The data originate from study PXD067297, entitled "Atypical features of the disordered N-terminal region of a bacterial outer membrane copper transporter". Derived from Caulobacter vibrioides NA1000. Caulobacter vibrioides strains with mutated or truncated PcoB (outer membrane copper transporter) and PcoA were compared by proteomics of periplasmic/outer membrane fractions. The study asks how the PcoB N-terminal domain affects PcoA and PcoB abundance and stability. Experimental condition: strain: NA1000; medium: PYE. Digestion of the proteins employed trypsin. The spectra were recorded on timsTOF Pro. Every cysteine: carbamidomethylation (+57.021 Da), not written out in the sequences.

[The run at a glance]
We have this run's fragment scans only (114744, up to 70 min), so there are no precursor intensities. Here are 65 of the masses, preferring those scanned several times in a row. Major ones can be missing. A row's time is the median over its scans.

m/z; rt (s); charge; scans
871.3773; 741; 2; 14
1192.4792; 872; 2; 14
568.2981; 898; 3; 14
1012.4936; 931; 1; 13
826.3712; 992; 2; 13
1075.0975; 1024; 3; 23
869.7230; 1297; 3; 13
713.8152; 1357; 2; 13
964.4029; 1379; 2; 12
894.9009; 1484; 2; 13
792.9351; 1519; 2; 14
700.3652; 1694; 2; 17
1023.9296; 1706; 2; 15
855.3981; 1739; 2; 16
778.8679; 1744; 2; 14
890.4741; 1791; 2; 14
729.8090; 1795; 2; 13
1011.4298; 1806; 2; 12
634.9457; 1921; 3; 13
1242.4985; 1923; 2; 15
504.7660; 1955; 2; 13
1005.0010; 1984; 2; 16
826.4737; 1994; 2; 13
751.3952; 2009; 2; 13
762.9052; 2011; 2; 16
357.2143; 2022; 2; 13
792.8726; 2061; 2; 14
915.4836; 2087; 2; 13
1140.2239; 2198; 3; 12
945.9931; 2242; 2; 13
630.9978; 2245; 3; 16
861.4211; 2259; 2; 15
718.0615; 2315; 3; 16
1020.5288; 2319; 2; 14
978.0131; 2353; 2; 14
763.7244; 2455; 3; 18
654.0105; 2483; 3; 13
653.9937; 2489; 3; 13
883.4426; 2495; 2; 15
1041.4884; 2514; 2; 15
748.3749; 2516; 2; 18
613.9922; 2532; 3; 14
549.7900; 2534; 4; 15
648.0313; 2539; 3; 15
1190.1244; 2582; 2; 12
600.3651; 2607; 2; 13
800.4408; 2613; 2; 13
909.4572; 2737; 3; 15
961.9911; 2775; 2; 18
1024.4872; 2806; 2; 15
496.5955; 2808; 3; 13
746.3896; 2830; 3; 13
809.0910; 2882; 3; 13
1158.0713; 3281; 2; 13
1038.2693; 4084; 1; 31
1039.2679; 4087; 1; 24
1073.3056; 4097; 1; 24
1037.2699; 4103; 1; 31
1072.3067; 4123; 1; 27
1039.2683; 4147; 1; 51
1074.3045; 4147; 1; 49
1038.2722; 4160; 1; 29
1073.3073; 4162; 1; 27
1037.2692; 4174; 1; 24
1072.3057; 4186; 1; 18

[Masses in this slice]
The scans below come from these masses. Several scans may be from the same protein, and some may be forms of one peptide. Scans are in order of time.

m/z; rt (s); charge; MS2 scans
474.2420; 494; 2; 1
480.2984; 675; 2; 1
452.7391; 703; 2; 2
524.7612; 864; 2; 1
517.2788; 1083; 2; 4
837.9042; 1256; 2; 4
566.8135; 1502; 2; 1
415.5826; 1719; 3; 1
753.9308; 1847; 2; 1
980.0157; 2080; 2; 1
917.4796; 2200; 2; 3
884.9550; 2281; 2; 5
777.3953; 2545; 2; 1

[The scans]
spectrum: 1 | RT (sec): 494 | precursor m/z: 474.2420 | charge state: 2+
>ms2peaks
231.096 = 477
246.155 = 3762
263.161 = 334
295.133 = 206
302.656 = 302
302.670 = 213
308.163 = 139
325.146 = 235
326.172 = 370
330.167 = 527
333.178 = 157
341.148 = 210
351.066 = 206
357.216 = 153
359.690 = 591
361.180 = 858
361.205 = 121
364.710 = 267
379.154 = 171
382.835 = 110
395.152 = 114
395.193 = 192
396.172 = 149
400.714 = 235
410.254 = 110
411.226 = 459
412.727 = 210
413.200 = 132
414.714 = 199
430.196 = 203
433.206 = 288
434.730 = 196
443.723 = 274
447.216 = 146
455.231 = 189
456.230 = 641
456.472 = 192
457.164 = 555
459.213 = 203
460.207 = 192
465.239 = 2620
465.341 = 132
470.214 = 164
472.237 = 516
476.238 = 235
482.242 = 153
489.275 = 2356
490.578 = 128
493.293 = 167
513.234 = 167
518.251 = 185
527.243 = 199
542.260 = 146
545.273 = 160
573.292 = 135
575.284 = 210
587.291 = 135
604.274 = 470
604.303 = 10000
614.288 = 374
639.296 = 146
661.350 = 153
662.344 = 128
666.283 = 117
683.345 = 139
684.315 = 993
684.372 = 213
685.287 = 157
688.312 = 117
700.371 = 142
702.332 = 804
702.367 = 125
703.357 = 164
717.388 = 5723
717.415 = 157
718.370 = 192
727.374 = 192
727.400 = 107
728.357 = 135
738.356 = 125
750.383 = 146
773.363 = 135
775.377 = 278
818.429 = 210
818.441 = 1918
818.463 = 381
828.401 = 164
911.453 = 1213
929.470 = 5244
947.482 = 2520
Candidate: ETIDKDAR (confidence 0.99)
Ions assigned: b2 (231.10) | y2 (246.16) | y5++ (302.66) | b3-H2O (326.17) | internal TID (330.17) | y3 (361.18) | y7-H2O++ (400.71) | b4 (459.21) | prec-H2O++ (465.24) | internal IDKD (472.24) | y4 (489.28) | y5 (604.30) | b6-H2O (684.32) | y6-NH3 (700.37) | b6 (702.33) | y6 (717.39) | b7 (773.36) | y7 (818.44) | prec (947.48)

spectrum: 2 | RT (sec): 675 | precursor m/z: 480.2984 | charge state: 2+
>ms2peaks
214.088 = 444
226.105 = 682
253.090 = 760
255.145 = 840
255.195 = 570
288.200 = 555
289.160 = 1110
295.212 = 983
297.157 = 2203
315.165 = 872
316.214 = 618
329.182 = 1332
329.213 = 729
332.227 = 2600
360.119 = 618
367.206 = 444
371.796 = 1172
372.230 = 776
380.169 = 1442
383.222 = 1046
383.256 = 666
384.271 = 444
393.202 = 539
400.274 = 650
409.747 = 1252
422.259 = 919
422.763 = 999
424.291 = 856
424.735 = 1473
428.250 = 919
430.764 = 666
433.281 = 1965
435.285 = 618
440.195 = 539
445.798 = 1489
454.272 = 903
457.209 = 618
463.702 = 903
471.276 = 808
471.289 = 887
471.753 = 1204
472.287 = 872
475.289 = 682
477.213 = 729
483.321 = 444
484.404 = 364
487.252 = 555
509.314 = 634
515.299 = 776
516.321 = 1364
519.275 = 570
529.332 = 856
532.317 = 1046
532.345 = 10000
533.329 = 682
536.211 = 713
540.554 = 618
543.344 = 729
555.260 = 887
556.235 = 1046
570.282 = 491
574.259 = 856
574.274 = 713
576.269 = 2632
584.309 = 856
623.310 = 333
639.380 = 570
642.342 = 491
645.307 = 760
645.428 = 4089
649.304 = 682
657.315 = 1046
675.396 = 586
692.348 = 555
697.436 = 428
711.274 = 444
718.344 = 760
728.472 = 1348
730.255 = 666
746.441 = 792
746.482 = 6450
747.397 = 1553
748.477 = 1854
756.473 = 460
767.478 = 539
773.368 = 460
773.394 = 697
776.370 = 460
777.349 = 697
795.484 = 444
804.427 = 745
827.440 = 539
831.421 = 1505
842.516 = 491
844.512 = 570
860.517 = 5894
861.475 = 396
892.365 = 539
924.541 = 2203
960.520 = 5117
Candidate: VNTIVTKGK (confidence 0.99)
Ions assigned: b3-H2O (297.16) | b3 (315.17) | internal NTI (329.18) | y3 (332.23) | y8-NH3++ (422.26) | y8-NH3++ isotope (422.76) | b4 (428.25) | y8++ (430.76) | y4 (433.28) | prec-H2O++ (471.29) | b5-H2O (509.31) | y5 (532.35) | y6 (645.43) | y7-H2O (728.47) | y7 (746.48) | b7 (756.47) | b8-H2O (795.48) | y8-H2O (842.52) | y8 (860.52)

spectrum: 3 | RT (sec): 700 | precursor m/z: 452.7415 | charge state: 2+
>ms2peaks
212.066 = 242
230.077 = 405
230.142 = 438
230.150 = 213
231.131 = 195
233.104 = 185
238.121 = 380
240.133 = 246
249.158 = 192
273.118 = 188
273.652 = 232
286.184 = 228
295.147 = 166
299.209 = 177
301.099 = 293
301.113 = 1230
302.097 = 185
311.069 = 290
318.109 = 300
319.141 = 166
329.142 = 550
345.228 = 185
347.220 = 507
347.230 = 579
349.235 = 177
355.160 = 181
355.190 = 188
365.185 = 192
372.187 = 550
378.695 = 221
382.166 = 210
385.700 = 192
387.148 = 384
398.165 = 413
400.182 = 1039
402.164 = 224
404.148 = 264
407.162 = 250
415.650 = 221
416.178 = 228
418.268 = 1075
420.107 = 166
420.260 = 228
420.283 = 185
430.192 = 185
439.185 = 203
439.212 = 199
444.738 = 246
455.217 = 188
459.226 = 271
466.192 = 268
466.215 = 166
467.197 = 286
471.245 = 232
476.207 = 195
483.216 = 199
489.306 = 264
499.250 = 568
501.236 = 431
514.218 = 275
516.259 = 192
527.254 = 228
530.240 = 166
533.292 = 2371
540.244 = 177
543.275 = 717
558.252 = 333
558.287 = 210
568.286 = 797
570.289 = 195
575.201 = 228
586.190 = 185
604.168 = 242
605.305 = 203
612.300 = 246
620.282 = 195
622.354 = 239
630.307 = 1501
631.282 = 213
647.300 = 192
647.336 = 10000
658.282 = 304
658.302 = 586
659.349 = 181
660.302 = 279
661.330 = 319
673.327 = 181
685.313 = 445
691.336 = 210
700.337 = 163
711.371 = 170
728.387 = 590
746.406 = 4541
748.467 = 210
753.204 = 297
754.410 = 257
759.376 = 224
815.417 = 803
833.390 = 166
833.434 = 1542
Candidate: ASVNDAVTK (confidence 0.99)
Ions assigned: internal ND (230.08) | a3 (230.15) | y2-NH3 (231.13) | b3-H2O (240.13) | internal NDA (301.11) | y3 (347.23) | b4-NH3 (355.16) | b4 (372.19) | internal VNDA (400.18) | internal SVND (416.18) | y4 (418.27) | y5-NH3 (516.26) | y5 (533.29) | b6-H2O (540.24) | b6 (558.25) | y6-NH3 (630.31) | y6 (647.34) | y7-H2O (728.39) | y7 (746.41) | y8-H2O (815.42) | y8 (833.43)

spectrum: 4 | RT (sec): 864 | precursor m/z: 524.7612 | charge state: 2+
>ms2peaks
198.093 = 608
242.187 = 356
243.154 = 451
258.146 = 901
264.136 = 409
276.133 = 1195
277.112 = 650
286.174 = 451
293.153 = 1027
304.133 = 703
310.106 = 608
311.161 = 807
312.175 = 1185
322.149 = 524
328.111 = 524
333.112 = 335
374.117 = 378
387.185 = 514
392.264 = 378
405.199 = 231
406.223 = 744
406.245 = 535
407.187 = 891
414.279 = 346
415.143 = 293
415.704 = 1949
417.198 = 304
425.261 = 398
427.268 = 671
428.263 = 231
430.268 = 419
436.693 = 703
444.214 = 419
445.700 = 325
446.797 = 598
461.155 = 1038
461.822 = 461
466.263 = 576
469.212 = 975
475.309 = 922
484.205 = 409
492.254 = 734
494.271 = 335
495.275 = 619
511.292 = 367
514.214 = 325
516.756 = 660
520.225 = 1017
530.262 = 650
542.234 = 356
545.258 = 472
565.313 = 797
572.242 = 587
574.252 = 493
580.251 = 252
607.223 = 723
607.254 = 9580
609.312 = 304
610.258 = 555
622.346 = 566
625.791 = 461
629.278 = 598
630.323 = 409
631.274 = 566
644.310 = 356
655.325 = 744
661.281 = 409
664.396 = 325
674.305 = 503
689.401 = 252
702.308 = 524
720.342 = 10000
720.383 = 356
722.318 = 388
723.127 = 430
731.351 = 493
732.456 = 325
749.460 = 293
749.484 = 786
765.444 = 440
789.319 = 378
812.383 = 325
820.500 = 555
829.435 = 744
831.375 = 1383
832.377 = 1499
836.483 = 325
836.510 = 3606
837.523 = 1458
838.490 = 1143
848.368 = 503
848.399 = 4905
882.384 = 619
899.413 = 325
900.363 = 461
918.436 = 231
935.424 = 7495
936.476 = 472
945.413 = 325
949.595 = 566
Candidate: LSQLSDEEK (confidence 0.99)
Ions assigned: y2-H2O (258.15) | y5++ (304.13) | internal DEE (374.12) | y3-H2O (387.19) | y3 (405.20) | y7-H2O++ (415.70) | internal SDEE (461.16) | b5-H2O (511.29) | y4 (520.23) | y5 (607.25) | y6 (720.34) | y7-NH3 (831.38) | y7 (848.40) | y8 (935.42)

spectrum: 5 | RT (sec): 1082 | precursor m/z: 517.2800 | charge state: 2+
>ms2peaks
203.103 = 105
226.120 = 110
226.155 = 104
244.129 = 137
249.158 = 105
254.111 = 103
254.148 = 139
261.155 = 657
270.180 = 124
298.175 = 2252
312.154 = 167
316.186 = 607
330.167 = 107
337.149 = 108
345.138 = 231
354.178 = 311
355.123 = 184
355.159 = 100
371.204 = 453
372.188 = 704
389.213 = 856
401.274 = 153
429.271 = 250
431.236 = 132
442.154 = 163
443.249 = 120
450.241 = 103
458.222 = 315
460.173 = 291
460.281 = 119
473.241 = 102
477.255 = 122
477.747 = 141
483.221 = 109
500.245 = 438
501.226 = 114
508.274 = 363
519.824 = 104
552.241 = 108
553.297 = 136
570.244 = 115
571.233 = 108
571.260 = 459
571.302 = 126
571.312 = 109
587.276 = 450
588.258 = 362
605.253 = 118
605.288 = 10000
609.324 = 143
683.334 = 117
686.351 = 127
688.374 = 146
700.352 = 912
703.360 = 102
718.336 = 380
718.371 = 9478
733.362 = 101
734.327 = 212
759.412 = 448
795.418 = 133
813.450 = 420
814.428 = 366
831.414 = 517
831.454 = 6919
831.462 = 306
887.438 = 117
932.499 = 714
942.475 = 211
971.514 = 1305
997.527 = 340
Candidate: TTLLSEQNK (confidence 0.99)
Ions assigned: b2 (203.10) | y2-NH3 (244.13) | y2 (261.16) | b3-H2O (298.18) | internal LSE-H2O (312.15) | b3 (316.19) | internal LSE (330.17) | internal SEQ (345.14) | y3-H2O (371.20) | y3-NH3 (372.19) | y3 (389.21) | a4 (401.27) | b4 (429.27) | internal LLSE (443.25) | internal LSEQ (458.22) | y4-H2O (500.25) | y4-NH3 (501.23) | prec-H2O++ (508.27) | y5-H2O (587.28) | y5-NH3 (588.26) | y5 (605.29) | y6 (718.37) | y7-H2O (813.45) | y7-NH3 (814.43) | y7 (831.45) | b8 (887.44) | y8 (932.50)

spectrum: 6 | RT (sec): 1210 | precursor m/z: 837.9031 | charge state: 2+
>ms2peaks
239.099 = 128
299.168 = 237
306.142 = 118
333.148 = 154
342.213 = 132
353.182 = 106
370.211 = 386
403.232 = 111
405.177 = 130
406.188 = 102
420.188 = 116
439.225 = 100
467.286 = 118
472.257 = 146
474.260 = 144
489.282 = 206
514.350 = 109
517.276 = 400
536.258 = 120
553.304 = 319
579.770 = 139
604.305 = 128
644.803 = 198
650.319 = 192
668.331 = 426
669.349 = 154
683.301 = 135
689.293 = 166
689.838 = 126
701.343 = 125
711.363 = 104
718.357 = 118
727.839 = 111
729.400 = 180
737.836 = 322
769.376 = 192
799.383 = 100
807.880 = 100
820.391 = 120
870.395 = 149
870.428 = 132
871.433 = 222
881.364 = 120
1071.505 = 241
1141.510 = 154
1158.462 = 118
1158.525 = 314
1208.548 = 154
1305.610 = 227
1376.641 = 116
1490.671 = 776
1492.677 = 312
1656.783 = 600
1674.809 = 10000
Candidate: unassigned

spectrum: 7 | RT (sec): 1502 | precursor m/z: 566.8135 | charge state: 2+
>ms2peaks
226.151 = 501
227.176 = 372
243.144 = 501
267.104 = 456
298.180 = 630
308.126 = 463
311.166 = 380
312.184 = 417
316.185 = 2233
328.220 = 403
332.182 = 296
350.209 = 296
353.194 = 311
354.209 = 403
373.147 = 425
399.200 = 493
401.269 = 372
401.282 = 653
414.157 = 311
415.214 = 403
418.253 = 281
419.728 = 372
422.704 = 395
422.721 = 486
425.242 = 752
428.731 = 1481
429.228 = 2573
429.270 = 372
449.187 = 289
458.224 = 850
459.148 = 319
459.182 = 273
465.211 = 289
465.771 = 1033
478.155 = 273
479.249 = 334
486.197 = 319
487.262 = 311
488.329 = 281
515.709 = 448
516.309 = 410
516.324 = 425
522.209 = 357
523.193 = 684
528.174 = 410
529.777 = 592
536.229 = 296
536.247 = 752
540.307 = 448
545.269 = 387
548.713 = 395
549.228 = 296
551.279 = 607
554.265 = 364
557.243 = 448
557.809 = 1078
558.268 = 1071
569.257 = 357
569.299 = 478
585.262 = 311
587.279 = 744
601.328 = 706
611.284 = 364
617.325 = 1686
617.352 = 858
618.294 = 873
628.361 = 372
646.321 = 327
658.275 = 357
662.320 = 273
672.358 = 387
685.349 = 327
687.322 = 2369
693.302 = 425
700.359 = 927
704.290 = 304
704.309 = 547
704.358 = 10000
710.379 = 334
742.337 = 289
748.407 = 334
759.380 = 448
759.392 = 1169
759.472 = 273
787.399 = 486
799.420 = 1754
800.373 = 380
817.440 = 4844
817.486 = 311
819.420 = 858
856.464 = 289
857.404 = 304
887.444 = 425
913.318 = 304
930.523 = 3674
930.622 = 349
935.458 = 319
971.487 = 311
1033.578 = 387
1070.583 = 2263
Against scan 5, this peptide measures about 99.07 Da heavier. Shared peaks include scan 5's b3, b4 and b8. Shifted by that mass: that scan's y5 to 704.36 (y6 here), y6 to 817.44 (y7 here), y7 to 930.52 (y8 here).
Candidate: TTLLSEQNKV (confidence 0.99)
Ions assigned: internal LL (227.18) | internal NK (243.14) | b3 (316.19) | internal TLL (328.22) | b4 (429.27) | internal LSEQ (458.22) | internal SEQN (459.18) | prec-H2O++ (557.81) | y5 (617.33) | y6 (704.36) | y7 (817.44) | b8 (887.44) | y8 (930.52)

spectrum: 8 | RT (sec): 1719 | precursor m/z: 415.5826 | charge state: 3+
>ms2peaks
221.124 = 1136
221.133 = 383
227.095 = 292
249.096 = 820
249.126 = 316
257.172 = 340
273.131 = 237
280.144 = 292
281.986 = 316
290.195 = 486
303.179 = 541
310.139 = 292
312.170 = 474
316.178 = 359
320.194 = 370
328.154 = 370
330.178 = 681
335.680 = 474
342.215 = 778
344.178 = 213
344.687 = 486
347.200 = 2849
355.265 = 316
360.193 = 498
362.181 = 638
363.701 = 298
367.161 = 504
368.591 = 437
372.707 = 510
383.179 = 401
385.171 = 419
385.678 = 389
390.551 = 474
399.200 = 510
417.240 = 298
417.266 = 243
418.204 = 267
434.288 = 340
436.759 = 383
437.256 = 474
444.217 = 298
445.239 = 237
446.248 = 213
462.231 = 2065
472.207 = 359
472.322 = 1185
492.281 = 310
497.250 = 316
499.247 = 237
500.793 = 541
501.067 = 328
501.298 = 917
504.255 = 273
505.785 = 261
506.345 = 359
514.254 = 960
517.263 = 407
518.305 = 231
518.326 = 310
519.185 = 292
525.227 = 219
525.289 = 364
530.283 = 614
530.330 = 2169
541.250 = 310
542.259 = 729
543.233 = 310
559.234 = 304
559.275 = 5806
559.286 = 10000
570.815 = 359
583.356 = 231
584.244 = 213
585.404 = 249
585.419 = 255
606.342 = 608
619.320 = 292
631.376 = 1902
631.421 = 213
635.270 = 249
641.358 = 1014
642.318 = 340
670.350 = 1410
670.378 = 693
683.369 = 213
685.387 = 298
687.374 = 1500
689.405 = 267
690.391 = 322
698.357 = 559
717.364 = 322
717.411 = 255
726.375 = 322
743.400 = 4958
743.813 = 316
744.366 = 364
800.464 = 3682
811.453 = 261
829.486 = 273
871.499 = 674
Candidate: IFLKPETLQR (confidence 0.85)
Ions assigned: y2 (303.18) | y6-NH3 (726.38) | y6 (743.40) | b7 (829.49) | y7 (871.50)

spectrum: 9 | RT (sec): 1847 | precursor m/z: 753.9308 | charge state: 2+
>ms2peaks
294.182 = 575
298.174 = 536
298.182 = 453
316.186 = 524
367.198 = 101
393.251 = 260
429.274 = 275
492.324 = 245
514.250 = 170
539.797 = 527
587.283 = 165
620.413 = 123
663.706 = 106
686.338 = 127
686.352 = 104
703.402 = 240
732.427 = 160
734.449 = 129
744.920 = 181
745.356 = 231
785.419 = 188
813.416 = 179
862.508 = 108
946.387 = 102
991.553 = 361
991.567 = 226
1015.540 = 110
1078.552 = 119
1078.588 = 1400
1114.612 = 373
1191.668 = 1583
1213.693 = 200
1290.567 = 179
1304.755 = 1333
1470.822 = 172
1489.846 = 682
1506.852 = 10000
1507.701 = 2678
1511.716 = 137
Relative to scan 7, the neutral mass is about 374.23 Da heavier. The peaks in common include scan 7's b3 and b4. Moved by the same mass: that scan's y5 to 991.55 (y8 here), y6 to 1078.59 (y9 here), y7 to 1191.67 (y10 here), y8 to 1304.76 (y11 here).
Candidate: TTLLSEQNKVVFK (confidence 0.99)
Ions assigned: y2 (294.18) | b3-H2O (298.17) | b3 (316.19) | y3 (393.25) | b4 (429.27) | y4 (492.32) | y9++ (539.80) | y5 (620.41) | y12++ (703.40) | y6 (734.45) | prec-H2O++ (744.92) | y7 (862.51) | y8 (991.55) | b9 (1015.54) | y9 (1078.59) | b10 (1114.61) | y10 (1191.67) | b11 (1213.69) | y11 (1304.76) | prec (1506.85)

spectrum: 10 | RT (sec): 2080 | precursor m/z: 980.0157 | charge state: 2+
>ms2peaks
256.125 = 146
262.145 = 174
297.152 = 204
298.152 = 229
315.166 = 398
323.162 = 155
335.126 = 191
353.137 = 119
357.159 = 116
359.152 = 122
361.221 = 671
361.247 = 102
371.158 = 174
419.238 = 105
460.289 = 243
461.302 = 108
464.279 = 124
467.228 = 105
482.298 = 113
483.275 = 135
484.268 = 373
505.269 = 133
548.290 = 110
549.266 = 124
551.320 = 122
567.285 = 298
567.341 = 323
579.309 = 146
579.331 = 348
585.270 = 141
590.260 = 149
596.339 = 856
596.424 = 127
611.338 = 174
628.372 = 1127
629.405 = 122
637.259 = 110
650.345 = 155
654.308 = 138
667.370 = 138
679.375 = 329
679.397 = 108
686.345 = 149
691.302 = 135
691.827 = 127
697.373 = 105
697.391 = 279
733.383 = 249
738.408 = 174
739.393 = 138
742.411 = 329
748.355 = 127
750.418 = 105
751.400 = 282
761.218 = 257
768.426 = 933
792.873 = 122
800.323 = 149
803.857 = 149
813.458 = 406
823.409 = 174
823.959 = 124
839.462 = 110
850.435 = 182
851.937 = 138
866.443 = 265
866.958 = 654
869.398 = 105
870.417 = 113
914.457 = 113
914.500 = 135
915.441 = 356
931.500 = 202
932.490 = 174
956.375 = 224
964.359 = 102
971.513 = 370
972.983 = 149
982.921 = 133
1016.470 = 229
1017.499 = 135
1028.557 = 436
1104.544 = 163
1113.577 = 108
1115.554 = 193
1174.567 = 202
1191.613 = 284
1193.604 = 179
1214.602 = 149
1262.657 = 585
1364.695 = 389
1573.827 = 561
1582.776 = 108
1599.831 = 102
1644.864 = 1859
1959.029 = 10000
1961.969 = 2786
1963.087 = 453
Candidate: LNSPALTAYNTANPAVVSR (confidence 0.99)
Ions assigned: b3-H2O (297.15) | b3 (315.17) | y3 (361.22) | y4 (460.29) | b6-NH3 (579.31) | b6 (596.34) | y6 (628.37) | b7-H2O (679.38) | b7 (697.39) | y7 (742.41) | b8-H2O (750.42) | b8-NH3 (751.40) | b8 (768.43) | y8 (813.46) | y17++ (866.44) | b9-NH3 (914.46) | y9 (914.50) | b9 (931.50) | prec-NH3++ (971.51) | y10 (1028.56) | y11-NH3 (1174.57) | y11 (1191.61) | y12 (1262.66) | y16 (1644.86) | prec (1959.03)

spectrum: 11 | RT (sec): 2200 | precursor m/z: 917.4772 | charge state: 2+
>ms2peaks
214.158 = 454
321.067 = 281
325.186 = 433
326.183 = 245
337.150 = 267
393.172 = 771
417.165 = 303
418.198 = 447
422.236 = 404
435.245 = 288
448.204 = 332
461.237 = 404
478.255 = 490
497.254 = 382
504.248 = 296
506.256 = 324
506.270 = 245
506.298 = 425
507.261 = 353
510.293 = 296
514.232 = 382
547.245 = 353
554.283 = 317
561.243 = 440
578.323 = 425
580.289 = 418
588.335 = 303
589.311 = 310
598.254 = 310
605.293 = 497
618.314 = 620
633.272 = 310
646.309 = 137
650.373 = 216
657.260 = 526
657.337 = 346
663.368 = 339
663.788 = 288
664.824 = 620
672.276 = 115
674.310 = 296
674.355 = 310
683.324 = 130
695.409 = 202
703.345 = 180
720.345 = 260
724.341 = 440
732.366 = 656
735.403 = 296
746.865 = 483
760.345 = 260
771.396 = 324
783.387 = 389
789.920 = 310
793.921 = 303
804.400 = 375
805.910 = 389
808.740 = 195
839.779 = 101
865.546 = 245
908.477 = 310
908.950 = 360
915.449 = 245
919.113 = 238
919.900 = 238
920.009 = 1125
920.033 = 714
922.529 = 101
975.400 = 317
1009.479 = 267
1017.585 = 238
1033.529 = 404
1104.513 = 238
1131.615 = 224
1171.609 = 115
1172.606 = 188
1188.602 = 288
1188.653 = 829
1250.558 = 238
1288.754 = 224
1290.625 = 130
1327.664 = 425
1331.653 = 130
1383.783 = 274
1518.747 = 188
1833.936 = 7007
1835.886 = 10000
Candidate: LICCVGGGGLIAGTSTAVK (confidence 0.90)
Ions assigned: b4 (547.25) | y6-H2O (588.34) | y6-NH3 (589.31) | a5 (618.31) | b5 (646.31) | y7 (663.37) | b7 (760.35) | y17++ (804.40) | prec-H2O++ (908.48) | y11 (1017.59) | y13 (1131.62) | b12 (1171.61) | y14 (1188.65)

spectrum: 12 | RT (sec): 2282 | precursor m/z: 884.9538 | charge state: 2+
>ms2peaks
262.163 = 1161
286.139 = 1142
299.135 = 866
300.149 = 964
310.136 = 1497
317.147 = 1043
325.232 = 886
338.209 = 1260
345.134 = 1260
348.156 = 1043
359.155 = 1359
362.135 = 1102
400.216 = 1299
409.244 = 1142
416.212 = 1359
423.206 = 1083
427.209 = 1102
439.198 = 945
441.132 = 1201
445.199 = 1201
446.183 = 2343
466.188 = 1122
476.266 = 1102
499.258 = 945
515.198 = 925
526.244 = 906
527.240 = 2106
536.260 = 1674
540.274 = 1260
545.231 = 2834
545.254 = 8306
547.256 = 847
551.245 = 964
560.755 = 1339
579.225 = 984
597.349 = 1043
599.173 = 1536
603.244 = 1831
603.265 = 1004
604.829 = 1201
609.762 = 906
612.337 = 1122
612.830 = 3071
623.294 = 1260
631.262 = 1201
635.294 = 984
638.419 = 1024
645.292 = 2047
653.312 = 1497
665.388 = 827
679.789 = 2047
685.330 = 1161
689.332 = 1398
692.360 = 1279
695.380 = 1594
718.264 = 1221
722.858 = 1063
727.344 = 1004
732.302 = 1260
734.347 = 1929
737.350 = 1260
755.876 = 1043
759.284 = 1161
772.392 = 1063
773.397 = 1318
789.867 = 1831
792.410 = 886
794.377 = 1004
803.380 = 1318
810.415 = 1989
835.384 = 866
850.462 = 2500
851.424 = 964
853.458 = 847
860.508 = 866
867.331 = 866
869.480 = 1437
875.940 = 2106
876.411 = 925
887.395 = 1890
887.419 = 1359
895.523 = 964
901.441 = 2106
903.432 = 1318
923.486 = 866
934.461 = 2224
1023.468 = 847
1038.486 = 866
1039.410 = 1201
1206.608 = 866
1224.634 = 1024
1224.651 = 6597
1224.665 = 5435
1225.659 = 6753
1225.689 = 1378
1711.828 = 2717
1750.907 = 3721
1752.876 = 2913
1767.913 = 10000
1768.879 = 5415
Candidate: GSAVETPLIESPALNDR (confidence 0.60)
Ions assigned: y4-H2O (499.26) | b6-H2O (527.24) | b6 (545.25) | y11++ (612.83) | y7 (772.39) | b9-H2O (850.46) | y8 (901.44)

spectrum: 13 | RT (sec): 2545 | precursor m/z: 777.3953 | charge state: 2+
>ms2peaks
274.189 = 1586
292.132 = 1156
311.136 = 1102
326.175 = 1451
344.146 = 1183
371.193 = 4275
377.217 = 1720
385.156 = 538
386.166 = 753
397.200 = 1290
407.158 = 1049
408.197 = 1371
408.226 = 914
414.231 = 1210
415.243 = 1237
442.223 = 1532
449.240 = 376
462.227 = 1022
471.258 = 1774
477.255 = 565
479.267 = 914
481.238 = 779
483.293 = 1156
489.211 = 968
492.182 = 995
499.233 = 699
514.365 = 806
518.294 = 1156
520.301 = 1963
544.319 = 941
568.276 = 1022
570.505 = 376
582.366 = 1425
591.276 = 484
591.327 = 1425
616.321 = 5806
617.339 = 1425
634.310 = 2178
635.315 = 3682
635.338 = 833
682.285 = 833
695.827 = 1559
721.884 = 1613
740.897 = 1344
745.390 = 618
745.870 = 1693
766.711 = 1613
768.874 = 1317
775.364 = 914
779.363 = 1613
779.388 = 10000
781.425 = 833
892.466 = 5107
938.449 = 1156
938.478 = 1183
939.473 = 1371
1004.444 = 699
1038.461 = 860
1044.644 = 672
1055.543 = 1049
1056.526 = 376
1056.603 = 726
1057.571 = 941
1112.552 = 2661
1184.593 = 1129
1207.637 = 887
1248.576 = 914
Candidate: GEALAGYLYPACIR (confidence 0.90)
Ions assigned: b4 (371.19) | a5 (414.23) | b5 (442.22) | b6-H2O (481.24) | y5 (616.32) | prec-NH3++ (768.87) | y6 (779.39) | y7 (892.47) | b9 (938.45) | y8 (1055.54) | y9 (1112.55) | b12-H2O (1248.58)

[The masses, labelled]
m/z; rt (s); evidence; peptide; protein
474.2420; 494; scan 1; ETIDKDAR; Threo-3-hydroxyaspartate ammonia-lyase (A0A0H3CCI7)
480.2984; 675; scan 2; VNTIVTKGK; rplW
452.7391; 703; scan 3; ASVNDAVTK; UrcA family protein (A0A0H3C5D5)
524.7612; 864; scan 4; LSQLSDEEK; Threo-3-hydroxyaspartate ammonia-lyase (A0A0H3CCI7)
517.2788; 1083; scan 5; TTLLSEQNK; rplW
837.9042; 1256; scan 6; unknown; -
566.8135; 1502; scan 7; TTLLSEQNKV; rplW
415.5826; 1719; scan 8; IFLKPETLQR; Threo-3-hydroxyaspartate ammonia-lyase (A0A0H3CCI7)
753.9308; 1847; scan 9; TTLLSEQNKVVFK; rplW
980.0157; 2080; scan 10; LNSPALTAYNTANPAVVSR; UrcA family protein (A0A0H3C5D5)
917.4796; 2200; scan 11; LICCVGGGGLIAGTSTAVK; Threo-3-hydroxyaspartate ammonia-lyase (A0A0H3CCI7)
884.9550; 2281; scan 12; GSAVETPLIESPALNDR (uncertain); Threo-3-hydroxyaspartate ammonia-lyase (A0A0H3CCI7), if the peptide is right
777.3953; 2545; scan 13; GEALAGYLYPACIR; UrcA family protein (A0A0H3C5D5)

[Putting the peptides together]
- Scans 1, 4, 8 and 11: 4 peptides of Threo-3-hydroxyaspartate ammonia-lyase (CCNA_03203, A0A0H3CCI7). These scans cover residues 38-47, 60-68, 177-195 and 224-231 of its 325 residues. Scan 12 may belong here too.
- Scans 2, 5, 7 and 9: 4 peptides of Large ribosomal subunit protein uL23 (rplW, B8H4D6). These scans cover residues 20-32 and 57-65 of its 98 residues.
- Scans 3, 10 and 13: 3 peptides of UrcA family protein (CCNA_00705, A0A0H3C5D5). These scans cover residues 55-96 of its 96 residues.